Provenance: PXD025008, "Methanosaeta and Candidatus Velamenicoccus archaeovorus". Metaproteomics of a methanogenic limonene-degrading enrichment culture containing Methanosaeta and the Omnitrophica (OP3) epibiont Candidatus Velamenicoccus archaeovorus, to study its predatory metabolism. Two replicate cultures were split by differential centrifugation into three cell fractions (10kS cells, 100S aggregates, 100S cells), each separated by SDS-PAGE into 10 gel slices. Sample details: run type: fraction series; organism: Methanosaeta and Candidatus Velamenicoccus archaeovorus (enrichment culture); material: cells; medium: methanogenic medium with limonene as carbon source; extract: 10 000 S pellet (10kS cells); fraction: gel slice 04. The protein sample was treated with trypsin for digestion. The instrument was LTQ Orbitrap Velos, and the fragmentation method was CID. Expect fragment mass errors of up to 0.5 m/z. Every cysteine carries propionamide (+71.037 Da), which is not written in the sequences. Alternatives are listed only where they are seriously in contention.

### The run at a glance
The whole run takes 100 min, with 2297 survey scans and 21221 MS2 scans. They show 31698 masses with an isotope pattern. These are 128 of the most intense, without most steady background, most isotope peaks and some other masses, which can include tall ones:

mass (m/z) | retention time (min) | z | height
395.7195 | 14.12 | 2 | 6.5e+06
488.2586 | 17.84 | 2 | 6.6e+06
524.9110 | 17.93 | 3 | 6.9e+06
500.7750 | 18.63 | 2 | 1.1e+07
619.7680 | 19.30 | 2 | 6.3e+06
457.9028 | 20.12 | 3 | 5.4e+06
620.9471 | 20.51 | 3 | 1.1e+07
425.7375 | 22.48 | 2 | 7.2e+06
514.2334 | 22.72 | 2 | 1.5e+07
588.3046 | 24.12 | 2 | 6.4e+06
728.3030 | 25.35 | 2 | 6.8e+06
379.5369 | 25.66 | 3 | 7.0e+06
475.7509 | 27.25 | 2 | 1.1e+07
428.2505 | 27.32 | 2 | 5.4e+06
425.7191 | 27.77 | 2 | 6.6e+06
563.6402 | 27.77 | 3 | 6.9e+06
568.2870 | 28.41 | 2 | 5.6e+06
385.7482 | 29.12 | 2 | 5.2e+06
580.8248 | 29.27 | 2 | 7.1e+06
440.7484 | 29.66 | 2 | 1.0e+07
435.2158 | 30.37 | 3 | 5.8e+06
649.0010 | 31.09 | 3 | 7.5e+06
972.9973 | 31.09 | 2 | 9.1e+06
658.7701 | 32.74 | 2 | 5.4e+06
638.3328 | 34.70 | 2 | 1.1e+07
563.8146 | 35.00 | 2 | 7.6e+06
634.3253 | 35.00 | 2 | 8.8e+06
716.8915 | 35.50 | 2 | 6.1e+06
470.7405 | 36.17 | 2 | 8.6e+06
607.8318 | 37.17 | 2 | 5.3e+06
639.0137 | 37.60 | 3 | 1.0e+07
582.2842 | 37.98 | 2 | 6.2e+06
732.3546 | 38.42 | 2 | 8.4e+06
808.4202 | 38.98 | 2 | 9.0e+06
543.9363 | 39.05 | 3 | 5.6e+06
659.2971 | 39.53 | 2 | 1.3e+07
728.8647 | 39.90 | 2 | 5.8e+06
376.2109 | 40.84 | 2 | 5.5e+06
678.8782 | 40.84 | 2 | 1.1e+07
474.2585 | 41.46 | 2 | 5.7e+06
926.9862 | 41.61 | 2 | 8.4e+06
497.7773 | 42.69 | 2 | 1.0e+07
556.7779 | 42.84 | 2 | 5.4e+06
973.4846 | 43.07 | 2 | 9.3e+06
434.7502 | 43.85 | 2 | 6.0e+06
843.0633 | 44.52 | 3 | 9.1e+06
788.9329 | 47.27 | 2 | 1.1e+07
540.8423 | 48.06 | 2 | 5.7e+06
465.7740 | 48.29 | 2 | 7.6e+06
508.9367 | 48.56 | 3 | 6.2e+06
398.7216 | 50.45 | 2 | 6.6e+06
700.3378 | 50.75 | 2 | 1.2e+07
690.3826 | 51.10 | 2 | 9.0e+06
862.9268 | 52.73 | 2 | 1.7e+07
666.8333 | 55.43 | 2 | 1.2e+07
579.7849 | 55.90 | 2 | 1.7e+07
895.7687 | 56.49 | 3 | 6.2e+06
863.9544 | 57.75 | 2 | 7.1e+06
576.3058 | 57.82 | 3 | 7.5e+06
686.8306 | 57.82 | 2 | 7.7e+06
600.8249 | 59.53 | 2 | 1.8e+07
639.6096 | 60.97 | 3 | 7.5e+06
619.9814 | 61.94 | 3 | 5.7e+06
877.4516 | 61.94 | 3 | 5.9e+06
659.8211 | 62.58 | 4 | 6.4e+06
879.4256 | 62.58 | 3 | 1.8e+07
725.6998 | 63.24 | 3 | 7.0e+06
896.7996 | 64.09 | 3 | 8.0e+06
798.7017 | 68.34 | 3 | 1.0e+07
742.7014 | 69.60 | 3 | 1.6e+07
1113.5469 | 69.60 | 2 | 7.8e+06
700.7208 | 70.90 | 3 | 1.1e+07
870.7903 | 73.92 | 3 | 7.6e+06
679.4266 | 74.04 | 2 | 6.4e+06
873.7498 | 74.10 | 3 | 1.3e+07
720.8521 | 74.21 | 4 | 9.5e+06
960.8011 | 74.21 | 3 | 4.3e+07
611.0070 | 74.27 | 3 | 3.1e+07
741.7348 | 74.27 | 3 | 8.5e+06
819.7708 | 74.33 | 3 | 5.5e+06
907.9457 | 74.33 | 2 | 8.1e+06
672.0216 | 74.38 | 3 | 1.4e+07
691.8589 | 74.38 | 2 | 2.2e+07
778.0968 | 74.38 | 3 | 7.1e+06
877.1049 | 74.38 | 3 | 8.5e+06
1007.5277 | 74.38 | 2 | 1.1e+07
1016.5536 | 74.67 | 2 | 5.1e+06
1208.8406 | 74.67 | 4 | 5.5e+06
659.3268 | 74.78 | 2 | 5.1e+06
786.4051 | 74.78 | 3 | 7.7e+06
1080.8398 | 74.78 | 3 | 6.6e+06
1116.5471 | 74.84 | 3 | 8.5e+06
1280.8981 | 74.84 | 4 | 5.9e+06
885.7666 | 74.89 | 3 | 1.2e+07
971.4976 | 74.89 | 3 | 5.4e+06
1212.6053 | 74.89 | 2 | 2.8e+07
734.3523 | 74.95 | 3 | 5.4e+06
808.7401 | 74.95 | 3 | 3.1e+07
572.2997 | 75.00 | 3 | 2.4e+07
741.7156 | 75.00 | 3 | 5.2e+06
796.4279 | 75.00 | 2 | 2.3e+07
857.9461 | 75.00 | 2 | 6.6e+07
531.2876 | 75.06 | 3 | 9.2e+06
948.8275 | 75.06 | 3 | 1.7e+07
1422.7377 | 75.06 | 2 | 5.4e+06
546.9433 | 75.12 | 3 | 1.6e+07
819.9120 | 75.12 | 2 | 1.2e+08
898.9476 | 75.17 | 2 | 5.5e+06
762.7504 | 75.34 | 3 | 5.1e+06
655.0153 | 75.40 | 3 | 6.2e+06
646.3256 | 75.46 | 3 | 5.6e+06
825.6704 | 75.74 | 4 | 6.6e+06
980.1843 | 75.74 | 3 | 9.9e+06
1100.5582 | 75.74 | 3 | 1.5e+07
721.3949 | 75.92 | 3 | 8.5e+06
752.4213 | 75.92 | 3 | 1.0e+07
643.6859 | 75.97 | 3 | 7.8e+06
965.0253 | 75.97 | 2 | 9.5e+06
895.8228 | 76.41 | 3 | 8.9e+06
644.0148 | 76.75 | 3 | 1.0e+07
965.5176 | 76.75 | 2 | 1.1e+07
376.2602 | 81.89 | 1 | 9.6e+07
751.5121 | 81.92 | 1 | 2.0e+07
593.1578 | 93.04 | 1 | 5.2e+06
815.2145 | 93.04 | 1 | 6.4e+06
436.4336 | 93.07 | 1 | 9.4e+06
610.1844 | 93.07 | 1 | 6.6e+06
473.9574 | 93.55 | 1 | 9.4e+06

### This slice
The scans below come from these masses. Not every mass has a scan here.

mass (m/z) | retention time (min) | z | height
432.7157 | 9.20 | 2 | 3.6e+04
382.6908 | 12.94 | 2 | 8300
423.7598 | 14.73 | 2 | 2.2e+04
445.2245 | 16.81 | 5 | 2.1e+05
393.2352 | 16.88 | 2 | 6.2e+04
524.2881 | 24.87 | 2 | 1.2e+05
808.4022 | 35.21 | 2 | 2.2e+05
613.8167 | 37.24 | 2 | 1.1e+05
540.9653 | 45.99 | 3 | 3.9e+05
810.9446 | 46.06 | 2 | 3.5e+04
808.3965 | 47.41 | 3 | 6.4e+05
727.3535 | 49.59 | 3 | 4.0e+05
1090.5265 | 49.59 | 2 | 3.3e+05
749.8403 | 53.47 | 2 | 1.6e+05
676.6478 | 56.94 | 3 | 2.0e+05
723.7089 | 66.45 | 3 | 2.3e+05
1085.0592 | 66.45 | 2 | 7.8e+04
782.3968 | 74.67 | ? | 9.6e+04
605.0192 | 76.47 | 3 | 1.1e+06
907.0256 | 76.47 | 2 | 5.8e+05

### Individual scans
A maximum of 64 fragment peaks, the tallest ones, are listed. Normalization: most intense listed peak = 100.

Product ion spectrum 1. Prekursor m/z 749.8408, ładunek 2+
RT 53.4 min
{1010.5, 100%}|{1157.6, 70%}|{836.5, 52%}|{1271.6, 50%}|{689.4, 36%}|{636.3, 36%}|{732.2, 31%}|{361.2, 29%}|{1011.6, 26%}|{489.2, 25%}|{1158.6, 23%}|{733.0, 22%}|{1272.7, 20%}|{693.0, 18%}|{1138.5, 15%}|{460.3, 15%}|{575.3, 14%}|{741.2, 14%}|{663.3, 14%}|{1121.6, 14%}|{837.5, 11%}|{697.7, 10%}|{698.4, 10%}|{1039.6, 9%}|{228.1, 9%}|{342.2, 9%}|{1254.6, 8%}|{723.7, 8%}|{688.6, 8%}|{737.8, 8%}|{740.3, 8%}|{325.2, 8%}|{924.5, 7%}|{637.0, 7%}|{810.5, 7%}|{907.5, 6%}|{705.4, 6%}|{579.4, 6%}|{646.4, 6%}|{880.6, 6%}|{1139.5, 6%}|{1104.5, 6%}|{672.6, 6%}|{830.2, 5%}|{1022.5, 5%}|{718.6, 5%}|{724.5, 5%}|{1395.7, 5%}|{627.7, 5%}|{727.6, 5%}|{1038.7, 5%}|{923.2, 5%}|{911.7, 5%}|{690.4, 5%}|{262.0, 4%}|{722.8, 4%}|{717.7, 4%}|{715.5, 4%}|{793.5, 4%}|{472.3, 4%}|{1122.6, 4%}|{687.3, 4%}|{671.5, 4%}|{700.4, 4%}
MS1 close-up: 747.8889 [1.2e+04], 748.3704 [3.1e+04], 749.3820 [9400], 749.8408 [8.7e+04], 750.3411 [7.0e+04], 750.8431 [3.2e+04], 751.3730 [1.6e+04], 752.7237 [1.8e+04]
Fragment ions:
ion	m/z
y3	361.2
y4	460.3
y5	575.3
y6	689.4
y7	836.5
y8	1010.5
y9	1157.6
y9++	579.4
y10	1271.6
y10++	636.3
y11++	693.0
b2	228.1
b3	342.2
b4	489.2
b5	663.3
b6	810.5
b7	924.5
b8	1039.6
b9	1138.5
y6-H2O	671.5
y10-NH3	1254.6
b3-NH3	325.2
b4-NH3	472.3
b5-NH3	646.4
b7-NH3	907.5
b8-NH3	1022.5
b9-NH3	1121.6
p-H2O++	741.2
y6 13C	690.4
y7 13C	837.5
y8 13C	1011.6
b9-NH3 13C	1122.6
y9 13C	1158.6
y10 13C	1272.7
Proposed peptide: NLNFCFNDVGER
Assignment confidence: 0.99
Alternatives: none found

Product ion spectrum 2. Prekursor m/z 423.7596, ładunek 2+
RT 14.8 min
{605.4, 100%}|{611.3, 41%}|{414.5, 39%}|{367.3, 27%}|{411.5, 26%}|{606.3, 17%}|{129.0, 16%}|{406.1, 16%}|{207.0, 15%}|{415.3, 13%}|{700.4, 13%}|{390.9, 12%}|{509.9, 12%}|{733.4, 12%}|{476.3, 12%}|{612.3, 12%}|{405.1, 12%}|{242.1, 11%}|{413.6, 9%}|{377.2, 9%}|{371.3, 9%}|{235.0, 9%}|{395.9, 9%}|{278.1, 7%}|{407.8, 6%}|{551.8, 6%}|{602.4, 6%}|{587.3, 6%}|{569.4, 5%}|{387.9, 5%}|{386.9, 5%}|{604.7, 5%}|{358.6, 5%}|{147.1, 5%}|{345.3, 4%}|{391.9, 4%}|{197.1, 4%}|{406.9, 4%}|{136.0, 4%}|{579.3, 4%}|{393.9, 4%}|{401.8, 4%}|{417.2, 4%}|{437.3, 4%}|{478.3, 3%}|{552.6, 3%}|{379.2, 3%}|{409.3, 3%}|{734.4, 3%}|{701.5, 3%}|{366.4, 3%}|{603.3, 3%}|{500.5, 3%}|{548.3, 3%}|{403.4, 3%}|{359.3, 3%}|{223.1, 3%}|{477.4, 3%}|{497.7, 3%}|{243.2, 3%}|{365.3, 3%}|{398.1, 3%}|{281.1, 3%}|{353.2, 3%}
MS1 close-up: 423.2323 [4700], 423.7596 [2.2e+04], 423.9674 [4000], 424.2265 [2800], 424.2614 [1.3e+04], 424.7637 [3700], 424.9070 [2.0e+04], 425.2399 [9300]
Fragment ions:
ion	m/z
y1	147.1
y2	278.1
y3	377.2
y4	476.3
y5	605.4
y6	733.4
y6++	367.3
b2	242.1
b3	371.3
b5	569.4
b6	700.4
y3-H2O	359.3
y5-H2O	587.3
b3-H2O	353.2
p-H2O++	414.5
y4 13C	477.4
y5 13C	606.3
b6 13C	701.5
y6 13C	734.4
Proposed peptide: LKEVVMK
Assignment confidence: 0.99
Alternatives: none found

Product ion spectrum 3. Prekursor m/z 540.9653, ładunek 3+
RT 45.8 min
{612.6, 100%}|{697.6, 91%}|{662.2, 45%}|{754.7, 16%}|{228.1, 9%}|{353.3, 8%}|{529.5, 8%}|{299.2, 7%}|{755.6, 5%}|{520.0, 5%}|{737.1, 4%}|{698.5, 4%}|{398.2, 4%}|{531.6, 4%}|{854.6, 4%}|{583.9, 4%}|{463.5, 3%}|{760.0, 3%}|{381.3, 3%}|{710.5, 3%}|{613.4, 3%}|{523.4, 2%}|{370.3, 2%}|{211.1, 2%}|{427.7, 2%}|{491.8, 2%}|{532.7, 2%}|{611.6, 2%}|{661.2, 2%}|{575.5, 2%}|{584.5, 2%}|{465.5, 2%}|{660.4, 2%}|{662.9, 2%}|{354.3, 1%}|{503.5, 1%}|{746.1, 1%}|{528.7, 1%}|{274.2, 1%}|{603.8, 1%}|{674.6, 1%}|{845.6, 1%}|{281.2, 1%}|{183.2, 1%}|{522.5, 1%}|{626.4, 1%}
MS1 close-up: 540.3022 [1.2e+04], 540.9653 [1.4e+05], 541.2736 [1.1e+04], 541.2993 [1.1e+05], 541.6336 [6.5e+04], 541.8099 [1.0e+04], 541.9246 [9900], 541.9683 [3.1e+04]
Fragment ions:
ion	m/z
y6	710.5
y9++	463.5
y10++	520.0
y11++	583.9
y12++	612.6
y13++	662.2
y14++	697.6
y15++	754.7
b2	228.1
b3	299.2
b4	398.2
y4-NH3	523.4
b2-NH3	211.1
b4-NH3	381.3
a4	370.3
Proposed peptide: LNAVGQLASGVAHEVR
Assignment confidence: 0.99
Alternatives: none found

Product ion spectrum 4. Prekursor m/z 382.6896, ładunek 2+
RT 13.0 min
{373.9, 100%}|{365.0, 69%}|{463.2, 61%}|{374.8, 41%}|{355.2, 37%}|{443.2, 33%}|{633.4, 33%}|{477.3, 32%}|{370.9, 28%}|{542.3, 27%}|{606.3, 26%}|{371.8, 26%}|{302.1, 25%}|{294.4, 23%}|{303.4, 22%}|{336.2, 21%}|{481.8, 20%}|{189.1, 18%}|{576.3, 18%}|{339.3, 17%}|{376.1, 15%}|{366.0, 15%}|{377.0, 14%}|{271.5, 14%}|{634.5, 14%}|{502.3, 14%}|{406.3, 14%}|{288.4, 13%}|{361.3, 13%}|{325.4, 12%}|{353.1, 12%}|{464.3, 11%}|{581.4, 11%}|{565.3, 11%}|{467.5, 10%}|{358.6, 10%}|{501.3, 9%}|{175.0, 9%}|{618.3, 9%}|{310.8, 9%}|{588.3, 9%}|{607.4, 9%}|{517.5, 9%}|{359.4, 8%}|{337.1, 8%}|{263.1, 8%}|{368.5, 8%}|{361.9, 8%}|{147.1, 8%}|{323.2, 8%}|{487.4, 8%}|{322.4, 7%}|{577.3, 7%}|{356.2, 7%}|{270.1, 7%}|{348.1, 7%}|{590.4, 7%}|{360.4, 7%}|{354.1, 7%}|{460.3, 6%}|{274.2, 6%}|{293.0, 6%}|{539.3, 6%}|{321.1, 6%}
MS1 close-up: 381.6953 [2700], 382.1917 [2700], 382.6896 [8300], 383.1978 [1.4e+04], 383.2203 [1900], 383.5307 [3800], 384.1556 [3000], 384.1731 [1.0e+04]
Fragment ions:
ion	m/z
y1	175.0
y3	376.1
y4	463.2
y5	576.3
y6	633.4
b2	189.1
b3	302.1
b6	590.4
a3	274.2
p-H2O++	373.9
y4 13C	464.3
y5 13C	577.3
y6 13C	634.5
Proposed peptide: MGISSNR
Assignment confidence: 0.70
Alternatives: none found

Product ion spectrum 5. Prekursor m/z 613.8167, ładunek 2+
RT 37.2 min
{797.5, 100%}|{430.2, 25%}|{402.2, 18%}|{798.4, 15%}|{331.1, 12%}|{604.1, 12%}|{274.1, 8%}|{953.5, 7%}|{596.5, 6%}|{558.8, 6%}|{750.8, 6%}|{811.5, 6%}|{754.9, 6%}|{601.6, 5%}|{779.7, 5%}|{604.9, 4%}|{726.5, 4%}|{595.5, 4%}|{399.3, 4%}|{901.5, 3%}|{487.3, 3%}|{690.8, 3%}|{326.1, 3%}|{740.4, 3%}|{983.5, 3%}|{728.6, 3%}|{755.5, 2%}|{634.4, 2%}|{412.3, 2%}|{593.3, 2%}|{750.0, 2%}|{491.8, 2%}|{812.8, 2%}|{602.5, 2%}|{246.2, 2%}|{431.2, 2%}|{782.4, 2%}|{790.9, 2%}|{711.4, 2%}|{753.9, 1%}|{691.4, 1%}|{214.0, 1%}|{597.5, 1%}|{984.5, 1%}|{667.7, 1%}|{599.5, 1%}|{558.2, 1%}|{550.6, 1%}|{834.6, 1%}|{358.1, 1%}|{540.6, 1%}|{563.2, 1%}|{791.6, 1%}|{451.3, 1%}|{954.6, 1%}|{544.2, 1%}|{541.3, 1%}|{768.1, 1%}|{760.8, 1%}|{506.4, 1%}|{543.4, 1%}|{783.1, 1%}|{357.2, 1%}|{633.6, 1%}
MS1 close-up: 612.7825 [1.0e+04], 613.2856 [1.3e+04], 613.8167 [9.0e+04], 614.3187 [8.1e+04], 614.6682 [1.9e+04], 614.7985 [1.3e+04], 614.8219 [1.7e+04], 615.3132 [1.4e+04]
Fragment ions:
ion	m/z
y4	487.3
y7	797.5
y7++	399.3
y9	953.5
b2	274.1
b3	331.1
b4	430.2
b7	740.4
b4-H2O	412.3
a4	402.2
b4 13C	431.2
y7 13C	798.4
y9 13C	954.6
Proposed peptide: SWGVPVNPQSR
Assignment confidence: 0.99
Alternatives: none found

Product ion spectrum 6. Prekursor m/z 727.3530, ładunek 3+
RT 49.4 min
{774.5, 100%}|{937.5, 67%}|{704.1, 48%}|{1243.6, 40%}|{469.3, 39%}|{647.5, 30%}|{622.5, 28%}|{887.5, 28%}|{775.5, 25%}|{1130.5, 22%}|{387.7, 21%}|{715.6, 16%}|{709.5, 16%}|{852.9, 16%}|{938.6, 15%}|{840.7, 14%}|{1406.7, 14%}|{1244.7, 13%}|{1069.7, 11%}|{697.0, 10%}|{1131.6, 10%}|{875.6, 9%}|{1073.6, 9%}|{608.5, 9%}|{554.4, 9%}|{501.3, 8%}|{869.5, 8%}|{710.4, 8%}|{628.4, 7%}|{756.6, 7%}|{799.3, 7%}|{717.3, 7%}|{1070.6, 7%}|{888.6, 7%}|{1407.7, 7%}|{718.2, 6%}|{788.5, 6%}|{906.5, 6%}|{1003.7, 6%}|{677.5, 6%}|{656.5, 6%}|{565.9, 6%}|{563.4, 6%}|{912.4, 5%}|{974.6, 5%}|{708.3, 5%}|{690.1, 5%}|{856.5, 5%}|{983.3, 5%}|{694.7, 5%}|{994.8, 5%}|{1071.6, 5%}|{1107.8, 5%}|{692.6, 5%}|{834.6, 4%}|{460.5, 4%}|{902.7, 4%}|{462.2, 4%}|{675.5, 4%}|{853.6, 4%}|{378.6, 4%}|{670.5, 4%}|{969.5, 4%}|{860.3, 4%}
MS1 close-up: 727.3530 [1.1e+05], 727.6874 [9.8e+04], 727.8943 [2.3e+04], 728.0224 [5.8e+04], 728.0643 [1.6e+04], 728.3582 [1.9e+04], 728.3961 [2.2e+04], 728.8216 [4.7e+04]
Fragment ions:
ion	m/z
y4	462.2
y5	563.4
y6	677.5
y7	774.5
y7++	387.7
y8	937.5
y8++	469.3
y10	1107.8
y10++	554.4
y12++	647.5
y13++	697.0
y16++	840.7
b5	501.3
b7	717.3
b9	887.5
b11	1073.6
b12	1130.5
b12++	565.9
b13	1243.6
b13++	622.5
b14	1406.7
b14++	704.1
b20++	1003.7
y7-H2O	756.6
b9-H2O	869.5
y7 13C	775.5
b9 13C	888.6
y8 13C	938.6
b12 13C	1131.6
b13 13C	1244.7
b14 13C	1407.7
Proposed peptide: SQDGLSEAVGEGIYPNTTSVR
Assignment confidence: 0.99
Alternatives: none found

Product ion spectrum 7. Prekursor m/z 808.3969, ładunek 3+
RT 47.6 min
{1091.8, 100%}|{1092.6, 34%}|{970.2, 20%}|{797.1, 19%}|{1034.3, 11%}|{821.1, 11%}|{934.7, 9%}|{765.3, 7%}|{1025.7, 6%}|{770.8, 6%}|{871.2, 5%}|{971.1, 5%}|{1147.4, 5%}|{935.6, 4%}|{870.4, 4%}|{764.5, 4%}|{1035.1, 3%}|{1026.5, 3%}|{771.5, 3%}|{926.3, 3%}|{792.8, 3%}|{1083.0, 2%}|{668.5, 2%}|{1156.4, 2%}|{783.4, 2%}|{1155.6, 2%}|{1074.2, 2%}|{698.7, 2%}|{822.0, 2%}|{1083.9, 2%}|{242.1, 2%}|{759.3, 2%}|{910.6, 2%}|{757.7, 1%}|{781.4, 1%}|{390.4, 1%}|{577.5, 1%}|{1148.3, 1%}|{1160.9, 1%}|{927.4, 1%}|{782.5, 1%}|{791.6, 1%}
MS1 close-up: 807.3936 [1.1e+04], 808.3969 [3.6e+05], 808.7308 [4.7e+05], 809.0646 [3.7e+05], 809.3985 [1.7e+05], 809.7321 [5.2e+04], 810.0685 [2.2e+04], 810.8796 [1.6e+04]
Fragment ions:
ion	m/z
y6	668.5
y9	1025.7
y14++	792.8
y15++	821.1
y17++	934.7
y18++	970.2
y19++	1034.3
y20++	1091.8
y21++	1155.6
y21+++	770.8
b7	783.4
y9 13C	1026.5
Proposed peptide: IQDQAQVGGMLEKDELYDTAAK
Assignment confidence: 0.99
Alternatives: none found

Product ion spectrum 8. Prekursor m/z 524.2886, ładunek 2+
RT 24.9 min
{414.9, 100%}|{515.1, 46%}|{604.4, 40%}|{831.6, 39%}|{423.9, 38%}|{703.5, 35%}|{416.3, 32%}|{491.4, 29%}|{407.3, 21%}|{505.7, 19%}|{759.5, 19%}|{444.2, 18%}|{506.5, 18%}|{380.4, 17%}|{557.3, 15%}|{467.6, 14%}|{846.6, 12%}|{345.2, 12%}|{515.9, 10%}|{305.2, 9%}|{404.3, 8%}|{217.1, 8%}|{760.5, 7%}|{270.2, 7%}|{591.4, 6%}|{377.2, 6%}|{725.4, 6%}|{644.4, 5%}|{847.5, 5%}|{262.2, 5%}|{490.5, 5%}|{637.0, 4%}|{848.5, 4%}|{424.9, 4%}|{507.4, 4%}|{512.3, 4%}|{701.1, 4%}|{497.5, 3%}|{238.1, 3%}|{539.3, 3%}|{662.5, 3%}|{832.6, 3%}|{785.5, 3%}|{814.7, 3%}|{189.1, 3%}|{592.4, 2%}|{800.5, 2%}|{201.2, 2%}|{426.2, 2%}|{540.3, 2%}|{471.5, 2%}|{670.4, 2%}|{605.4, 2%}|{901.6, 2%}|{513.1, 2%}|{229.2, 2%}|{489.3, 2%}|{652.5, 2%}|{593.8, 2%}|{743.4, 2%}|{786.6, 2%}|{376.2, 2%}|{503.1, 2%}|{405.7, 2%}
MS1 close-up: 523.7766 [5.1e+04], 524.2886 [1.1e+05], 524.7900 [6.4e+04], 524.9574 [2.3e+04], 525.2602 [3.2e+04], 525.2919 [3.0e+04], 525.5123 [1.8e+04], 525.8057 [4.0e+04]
Fragment ions:
ion	m/z
y3	305.2
y4	404.3
y5	491.4
y6	604.4
y7	703.5
y8	831.6
b2	217.1
b3	345.2
b4	444.2
b5	557.3
b6	644.4
b7	743.4
b8	800.5
b9	901.6
y8-H2O++	407.3
b4-H2O	426.2
b5-H2O	539.3
b7-H2O	725.4
a2	189.1
y8++ or a4	416.3
p-H2O++	515.1
y6 13C	605.4
y8 13C	832.6
Proposed peptide: SEQVLSVGTK
Assignment confidence: 0.99
Alternatives: none found

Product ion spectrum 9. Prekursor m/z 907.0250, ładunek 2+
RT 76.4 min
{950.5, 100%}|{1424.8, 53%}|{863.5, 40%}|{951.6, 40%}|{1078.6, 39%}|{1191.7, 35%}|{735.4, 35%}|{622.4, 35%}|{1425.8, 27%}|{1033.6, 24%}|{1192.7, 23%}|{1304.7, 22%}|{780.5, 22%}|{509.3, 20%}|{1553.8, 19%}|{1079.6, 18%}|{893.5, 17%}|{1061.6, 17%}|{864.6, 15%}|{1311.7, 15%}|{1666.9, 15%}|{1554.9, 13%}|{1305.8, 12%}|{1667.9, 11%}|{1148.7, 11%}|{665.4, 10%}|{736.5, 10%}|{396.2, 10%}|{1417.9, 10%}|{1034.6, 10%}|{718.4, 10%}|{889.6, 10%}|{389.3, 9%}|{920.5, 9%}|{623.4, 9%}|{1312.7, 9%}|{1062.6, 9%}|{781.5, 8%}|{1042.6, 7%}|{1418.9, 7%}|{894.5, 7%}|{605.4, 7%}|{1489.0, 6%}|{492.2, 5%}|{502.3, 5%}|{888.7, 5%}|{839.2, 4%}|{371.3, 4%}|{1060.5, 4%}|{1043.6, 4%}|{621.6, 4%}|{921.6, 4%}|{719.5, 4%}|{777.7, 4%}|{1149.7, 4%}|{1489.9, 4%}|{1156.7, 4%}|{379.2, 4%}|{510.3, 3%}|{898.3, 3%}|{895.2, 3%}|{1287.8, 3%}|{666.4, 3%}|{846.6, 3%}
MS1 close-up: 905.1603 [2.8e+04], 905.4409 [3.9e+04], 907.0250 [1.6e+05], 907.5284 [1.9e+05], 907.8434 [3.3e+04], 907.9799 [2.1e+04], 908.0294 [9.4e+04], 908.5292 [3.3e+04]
Fragment ions:
ion	m/z
y3	389.3
y4	502.3
y5	665.4
y6	780.5
y7	893.5
y8	950.5
y9	1078.6
y10	1191.7
y11	1304.7
y12	1417.9
y13	1489.0
b4	396.2
b5	509.3
b6	622.4
b7	735.4
b8	863.5
b9	920.5
b10	1033.6
b11	1148.7
b12	1311.7
b13	1424.8
b14	1553.8
b15	1666.9
y3-H2O	371.3
y9-H2O	1060.5
y9-NH3	1061.6
y11-NH3	1287.8
b4-NH3	379.2
b5-NH3	492.2
b6-NH3	605.4
b7-NH3	718.4
b8-NH3	846.6
p-H2O++	898.3
b5 13C	510.3
b6 13C	623.4
y5 13C	666.4
b7-NH3 13C	719.5
b7 13C	736.5
y6 13C	781.5
b8 13C	864.6
y7 13C	894.5
b9 13C	921.6
y8 13C	951.6
b10 13C	1034.6
y9-NH3 13C	1062.6
y9 13C	1079.6
b11 13C	1149.7
y10 13C	1192.7
y11 13C	1305.8
b12 13C	1312.7
y12 13C	1418.9
b13 13C	1425.8
y13 13C	1489.9
b14 13C	1554.9
b15 13C	1667.9
Proposed peptide: NPLAIILQGIDYLEIK
Assignment confidence: 0.99
Alternatives: none found

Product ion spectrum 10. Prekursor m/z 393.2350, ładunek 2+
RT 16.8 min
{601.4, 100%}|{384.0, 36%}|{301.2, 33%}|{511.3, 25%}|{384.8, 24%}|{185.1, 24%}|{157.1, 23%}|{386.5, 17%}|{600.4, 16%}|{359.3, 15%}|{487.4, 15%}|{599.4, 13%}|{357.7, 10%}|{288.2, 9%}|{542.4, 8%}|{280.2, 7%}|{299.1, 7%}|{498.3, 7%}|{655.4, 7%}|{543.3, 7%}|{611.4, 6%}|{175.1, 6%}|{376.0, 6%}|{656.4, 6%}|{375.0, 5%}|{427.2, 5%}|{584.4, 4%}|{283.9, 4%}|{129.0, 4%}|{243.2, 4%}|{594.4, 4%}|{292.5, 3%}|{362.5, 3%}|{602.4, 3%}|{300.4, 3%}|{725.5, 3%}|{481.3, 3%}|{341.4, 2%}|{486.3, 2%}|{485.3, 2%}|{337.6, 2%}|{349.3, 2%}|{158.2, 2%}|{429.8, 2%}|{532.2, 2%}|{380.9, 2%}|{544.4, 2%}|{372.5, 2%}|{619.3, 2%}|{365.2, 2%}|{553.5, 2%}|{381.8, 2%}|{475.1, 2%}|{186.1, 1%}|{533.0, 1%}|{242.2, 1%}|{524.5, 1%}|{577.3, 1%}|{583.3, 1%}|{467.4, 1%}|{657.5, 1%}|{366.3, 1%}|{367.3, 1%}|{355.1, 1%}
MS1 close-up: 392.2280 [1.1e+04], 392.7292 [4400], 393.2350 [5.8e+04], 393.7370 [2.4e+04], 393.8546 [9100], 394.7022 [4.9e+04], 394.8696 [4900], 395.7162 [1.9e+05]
Fragment ions:
ion	m/z
y1	175.1
y2	288.2
y3	359.3
y4	487.4
y5	601.4
y5++	301.2
y6++	357.7
b2	185.1
b3	299.1
b4	427.2
b5	498.3
b6	611.4
y5-NH3	584.4
b5-NH3	481.3
b6-NH3	594.4
a2 or y1-H2O	157.1
p-H2O++	384.0
y5 13C	602.4
Proposed peptide: ALNQALR
Assignment confidence: 0.90
Alternatives: none found

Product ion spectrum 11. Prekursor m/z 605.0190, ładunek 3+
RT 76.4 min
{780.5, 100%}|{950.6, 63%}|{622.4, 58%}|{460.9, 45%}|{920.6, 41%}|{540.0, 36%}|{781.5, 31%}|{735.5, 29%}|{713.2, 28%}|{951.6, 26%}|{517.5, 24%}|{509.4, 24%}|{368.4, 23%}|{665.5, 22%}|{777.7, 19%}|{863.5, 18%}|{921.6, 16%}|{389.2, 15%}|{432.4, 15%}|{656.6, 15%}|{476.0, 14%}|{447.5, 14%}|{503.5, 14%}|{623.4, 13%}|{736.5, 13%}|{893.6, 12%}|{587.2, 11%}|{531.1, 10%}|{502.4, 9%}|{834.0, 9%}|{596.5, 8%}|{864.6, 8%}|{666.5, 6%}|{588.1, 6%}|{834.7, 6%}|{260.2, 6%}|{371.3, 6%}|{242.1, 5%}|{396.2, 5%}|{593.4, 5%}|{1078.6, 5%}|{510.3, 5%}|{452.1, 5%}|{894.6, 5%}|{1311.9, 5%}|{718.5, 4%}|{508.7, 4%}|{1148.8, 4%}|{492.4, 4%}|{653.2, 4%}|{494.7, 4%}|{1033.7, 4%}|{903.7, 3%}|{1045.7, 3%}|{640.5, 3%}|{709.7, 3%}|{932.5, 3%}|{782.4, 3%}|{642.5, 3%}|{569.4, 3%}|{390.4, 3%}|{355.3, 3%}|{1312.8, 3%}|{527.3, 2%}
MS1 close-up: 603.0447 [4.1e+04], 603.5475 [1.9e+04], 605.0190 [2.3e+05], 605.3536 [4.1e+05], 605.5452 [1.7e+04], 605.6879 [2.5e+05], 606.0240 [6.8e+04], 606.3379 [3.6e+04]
Same neutral mass as scan 9, at another charge and at about the same time. Recurring here: that scan's b11, y3, y4, y5, y6, y7, y8 and y9.
Fragment ions:
ion	m/z
y2	260.2
y3	389.2
y4	502.4
y5	665.5
y6	780.5
y7	893.6
y7++	447.5
y8	950.6
y8++	476.0
y9	1078.6
y9++	540.0
y10++	596.5
y12++	709.7
b4	396.2
b5	509.4
b6	622.4
b7	735.5
b8	863.5
b8++	432.4
b9	920.6
b9++	460.9
b10	1033.7
b10++	517.5
b11	1148.8
b12++	656.6
b13++	713.2
b14++	777.7
b15++	834.0
y3-H2O	371.3
y8-H2O	932.5
y9-H2O++	531.1
b5-NH3	492.4
b7-NH3	718.5
y3 13C	390.4
b5 13C	510.3
b6 13C	623.4
y5 13C	666.5
b7 13C	736.5
y6 13C	781.5
b8 13C	864.6
y7 13C	894.6
b9 13C	921.6
y8 13C	951.6
Proposed peptide: NPLAIILQGIDYLEIK
Assignment confidence: 0.99
Alternatives: none found

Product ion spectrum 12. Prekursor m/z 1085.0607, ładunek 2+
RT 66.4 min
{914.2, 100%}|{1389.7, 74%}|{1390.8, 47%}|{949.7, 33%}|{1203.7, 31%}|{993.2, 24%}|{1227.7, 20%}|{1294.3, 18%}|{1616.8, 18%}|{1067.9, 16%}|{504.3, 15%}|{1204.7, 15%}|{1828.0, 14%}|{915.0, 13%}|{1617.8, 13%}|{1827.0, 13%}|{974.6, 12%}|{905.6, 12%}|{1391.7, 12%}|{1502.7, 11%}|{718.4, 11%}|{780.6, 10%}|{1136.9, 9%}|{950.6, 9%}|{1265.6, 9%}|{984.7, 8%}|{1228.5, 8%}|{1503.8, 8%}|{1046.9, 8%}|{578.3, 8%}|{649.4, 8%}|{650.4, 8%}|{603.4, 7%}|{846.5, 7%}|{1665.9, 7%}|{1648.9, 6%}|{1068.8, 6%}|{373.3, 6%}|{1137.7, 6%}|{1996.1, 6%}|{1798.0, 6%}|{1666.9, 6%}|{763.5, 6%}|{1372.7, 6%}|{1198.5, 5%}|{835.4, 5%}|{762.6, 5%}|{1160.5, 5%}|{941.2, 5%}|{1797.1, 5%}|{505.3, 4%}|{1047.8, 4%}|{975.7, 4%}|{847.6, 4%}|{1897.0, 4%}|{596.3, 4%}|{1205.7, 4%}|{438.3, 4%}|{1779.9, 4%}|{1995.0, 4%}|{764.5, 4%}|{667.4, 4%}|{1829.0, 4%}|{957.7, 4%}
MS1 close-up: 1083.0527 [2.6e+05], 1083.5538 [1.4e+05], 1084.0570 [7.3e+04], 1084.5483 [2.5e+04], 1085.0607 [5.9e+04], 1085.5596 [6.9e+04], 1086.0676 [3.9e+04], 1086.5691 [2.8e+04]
Fragment ions:
ion	m/z
y3	373.3
y4	504.3
y5	603.4
y6	718.4
y7	846.5
y8	974.6
y10	1203.7
y11	1389.7
y12	1502.7
y13	1616.8
y15	1827.0
y15++	914.2
y16++	949.7
y17++	993.2
b7	667.4
b8	780.6
b15	1665.9
b16	1797.1
b18	1995.0
y8-NH3	957.7
y11-NH3	1372.7
b7-H2O	649.4
b8-H2O	762.6
b8-NH3	763.5
b15-NH3	1648.9
b16-NH3	1779.9
y4 13C	505.3
y7 13C	847.6
y8 13C	975.7
y10 13C	1204.7
y11 13C	1390.8
y12 13C	1503.8
y13 13C	1617.8
b15 13C	1666.9
b16 13C	1798.0
y15 13C	1828.0
Proposed peptide: AISAPINIWNDQQDVMVVR
Assignment confidence: 0.99
Alternatives: none found

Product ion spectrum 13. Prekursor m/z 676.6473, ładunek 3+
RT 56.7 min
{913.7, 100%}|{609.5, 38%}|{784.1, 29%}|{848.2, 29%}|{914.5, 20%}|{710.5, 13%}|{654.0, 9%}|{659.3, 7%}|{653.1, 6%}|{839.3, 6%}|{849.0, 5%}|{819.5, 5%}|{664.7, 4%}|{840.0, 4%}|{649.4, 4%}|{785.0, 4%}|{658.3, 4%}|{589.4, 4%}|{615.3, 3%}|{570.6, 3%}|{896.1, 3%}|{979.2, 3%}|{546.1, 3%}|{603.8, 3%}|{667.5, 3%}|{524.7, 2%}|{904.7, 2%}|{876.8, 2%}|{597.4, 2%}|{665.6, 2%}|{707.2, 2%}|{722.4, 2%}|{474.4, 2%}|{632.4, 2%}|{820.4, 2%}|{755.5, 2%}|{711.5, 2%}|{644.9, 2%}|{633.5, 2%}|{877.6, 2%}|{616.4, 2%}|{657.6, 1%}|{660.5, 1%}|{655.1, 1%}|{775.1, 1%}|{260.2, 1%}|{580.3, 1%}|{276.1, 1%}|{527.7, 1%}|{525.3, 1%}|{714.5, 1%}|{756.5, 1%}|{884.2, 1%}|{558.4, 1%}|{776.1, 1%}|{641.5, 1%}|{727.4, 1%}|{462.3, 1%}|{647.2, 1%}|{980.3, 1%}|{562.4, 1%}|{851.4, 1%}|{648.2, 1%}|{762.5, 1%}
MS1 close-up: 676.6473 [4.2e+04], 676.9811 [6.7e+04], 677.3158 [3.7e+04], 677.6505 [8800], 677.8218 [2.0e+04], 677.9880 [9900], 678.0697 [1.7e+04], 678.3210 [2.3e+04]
Fragment ions:
ion	m/z
y5	649.4
y9++	524.7
y10++	589.4
y11++	654.0
y12++	710.5
y13++	784.1
y14++	848.2
y15++	913.7
y16++	979.2
y15-H2O++	904.7
y15+++ or b5	609.5
Proposed peptide: AMMQFLEETKGLEEDEK
Assignment confidence: 0.99
Alternatives: none found

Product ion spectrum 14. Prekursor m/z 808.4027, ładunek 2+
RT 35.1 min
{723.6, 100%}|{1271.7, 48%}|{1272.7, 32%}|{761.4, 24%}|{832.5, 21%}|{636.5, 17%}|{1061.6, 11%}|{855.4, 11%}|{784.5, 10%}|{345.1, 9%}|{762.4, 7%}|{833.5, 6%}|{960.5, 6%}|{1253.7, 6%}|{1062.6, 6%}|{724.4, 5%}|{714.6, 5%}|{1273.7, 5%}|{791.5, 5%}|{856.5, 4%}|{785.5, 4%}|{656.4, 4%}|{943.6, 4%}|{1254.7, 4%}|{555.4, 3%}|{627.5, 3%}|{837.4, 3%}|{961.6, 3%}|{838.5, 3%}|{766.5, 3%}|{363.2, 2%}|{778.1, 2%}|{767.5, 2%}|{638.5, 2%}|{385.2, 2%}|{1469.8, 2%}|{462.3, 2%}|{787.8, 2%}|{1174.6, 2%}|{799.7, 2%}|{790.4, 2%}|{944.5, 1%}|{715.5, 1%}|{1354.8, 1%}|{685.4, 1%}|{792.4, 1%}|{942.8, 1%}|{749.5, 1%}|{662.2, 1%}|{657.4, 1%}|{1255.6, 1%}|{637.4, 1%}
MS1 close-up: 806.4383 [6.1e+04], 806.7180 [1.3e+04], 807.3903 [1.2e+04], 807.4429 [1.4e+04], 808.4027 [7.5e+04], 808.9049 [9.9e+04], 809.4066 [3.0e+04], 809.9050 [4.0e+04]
Fragment ions:
ion	m/z
y3	363.2
y4	462.3
y7	761.4
y8	832.5
y9	960.5
y10	1061.6
y12	1271.7
y12++	636.5
y13++	723.6
b3	345.1
b5	555.4
b6	656.4
b7	784.5
b8	855.4
b13	1354.8
b14	1469.8
y9-NH3	943.6
b6-H2O	638.5
b7-H2O	766.5
b8-H2O	837.4
b6 13C	657.4
y7 13C	762.4
b7 13C	785.5
y8 13C	833.5
b8 13C	856.5
y9-NH3 13C	944.5
y9 13C	961.6
y10 13C	1062.6
y12 13C	1272.7
Proposed peptide: AVCPLTQAPSDVTDK
Assignment confidence: 0.99
Alternatives: none found

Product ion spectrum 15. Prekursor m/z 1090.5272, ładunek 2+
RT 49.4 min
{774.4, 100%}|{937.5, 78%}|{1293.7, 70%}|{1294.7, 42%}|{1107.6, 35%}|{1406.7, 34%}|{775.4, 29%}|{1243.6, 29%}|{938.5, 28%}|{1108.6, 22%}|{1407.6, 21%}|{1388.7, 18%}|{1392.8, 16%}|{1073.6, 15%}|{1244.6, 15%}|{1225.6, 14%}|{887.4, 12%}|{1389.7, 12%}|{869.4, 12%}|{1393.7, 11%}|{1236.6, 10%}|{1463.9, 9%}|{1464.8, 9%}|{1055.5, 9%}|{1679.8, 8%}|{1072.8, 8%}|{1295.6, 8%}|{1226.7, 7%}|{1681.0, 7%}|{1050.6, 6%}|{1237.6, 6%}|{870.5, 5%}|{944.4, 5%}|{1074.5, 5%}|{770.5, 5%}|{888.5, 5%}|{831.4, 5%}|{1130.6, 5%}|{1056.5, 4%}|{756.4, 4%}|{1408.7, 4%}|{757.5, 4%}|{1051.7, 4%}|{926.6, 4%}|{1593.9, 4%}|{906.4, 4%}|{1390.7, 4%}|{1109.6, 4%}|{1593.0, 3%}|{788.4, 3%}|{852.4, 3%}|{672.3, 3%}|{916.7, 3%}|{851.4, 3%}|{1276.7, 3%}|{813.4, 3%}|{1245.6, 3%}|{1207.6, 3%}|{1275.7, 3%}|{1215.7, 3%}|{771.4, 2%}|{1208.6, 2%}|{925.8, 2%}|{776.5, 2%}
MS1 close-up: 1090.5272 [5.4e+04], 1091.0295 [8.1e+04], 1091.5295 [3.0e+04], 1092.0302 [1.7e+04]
Same neutral mass as scan 6, in a different charge state and at about the same time. Shared peaks include scan 6's b9, b11, b12, b13, b14, y7, y8 and y10.
Fragment ions:
ion	m/z
y7	774.4
y8	937.5
y9	1050.6
y10	1107.6
y11	1236.6
y12	1293.7
y13	1392.8
y14	1463.9
y16	1679.8
b8	788.4
b9	887.4
b10	944.4
b11	1073.6
b12	1130.6
b13	1243.6
b14	1406.7
y7-H2O	756.4
y12-H2O	1275.7
y12-NH3	1276.7
b8-H2O	770.5
b9-H2O	869.4
b11-H2O	1055.5
b13-H2O	1225.6
b14-H2O	1388.7
y7 13C	775.4
b9 13C	888.5
y8 13C	938.5
y9 13C	1051.7
b11 13C	1074.5
y10 13C	1108.6
y11 13C	1237.6
b13 13C	1244.6
y12 13C	1294.7
b14-H2O 13C	1389.7
y13 13C	1393.7
b14 13C	1407.6
y14 13C	1464.8
y16 13C	1681.0
Proposed peptide: SQDGLSEAVGEGIYPNTTSVR
Assignment confidence: 0.99
Alternatives: none found

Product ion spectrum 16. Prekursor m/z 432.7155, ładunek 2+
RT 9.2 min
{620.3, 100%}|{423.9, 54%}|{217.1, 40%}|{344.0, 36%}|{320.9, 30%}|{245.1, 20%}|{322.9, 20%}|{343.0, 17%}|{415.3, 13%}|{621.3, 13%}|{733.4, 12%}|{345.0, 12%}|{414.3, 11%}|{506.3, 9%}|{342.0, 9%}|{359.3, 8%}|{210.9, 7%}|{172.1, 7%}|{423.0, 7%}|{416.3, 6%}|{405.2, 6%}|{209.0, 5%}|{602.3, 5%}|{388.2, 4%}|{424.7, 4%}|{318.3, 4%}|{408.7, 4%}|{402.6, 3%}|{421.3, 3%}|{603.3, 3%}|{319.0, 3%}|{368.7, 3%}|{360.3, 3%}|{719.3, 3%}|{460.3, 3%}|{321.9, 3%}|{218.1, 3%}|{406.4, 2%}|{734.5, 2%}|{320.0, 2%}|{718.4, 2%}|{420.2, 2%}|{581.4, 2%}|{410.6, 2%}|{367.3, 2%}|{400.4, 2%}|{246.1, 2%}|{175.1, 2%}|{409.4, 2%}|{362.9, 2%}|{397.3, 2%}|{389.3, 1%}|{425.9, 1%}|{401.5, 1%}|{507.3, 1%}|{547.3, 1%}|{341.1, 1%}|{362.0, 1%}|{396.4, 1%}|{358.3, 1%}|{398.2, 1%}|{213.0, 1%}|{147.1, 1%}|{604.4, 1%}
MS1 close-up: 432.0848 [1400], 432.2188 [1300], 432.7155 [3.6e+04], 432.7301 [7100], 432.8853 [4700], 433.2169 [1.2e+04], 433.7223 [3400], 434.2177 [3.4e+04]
Fragment ions:
ion	m/z
y3	318.3
y4	405.2
y5	506.3
y6	620.3
y7	733.4
b2	245.1
b4	460.3
b7	718.4
y4-NH3	388.2
y6-H2O	602.3
b3-NH3	342.0
a2	217.1
p-H2O++	423.9
y4-NH3 13C	389.3
y5 13C	507.3
y6 13C	621.3
y7 13C	734.5
Proposed peptide: MINTSGNK
Assignment confidence: 0.99
Alternatives: none found

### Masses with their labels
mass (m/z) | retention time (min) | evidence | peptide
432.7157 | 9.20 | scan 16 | MINTSGNK
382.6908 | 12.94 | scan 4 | MGISSNR (uncertain)
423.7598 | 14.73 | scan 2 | LKEVVMK
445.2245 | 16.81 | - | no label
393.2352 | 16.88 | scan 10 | ALNQALR
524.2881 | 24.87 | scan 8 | SEQVLSVGTK
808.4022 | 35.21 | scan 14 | AVCPLTQAPSDVTDK
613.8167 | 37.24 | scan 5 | SWGVPVNPQSR
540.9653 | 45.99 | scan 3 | LNAVGQLASGVAHEVR
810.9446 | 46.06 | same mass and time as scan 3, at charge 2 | LNAVGQLASGVAHEVR
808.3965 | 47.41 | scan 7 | IQDQAQVGGMLEKDELYDTAAK
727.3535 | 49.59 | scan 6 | SQDGLSEAVGEGIYPNTTSVR
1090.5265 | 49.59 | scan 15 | SQDGLSEAVGEGIYPNTTSVR
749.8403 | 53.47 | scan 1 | NLNFCFNDVGER
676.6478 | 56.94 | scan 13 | AMMQFLEETKGLEEDEK
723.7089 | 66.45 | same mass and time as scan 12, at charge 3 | AISAPINIWNDQQDVMVVR
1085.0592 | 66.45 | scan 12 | AISAPINIWNDQQDVMVVR
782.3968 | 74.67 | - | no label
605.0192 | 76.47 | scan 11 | NPLAIILQGIDYLEIK
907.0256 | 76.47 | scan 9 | NPLAIILQGIDYLEIK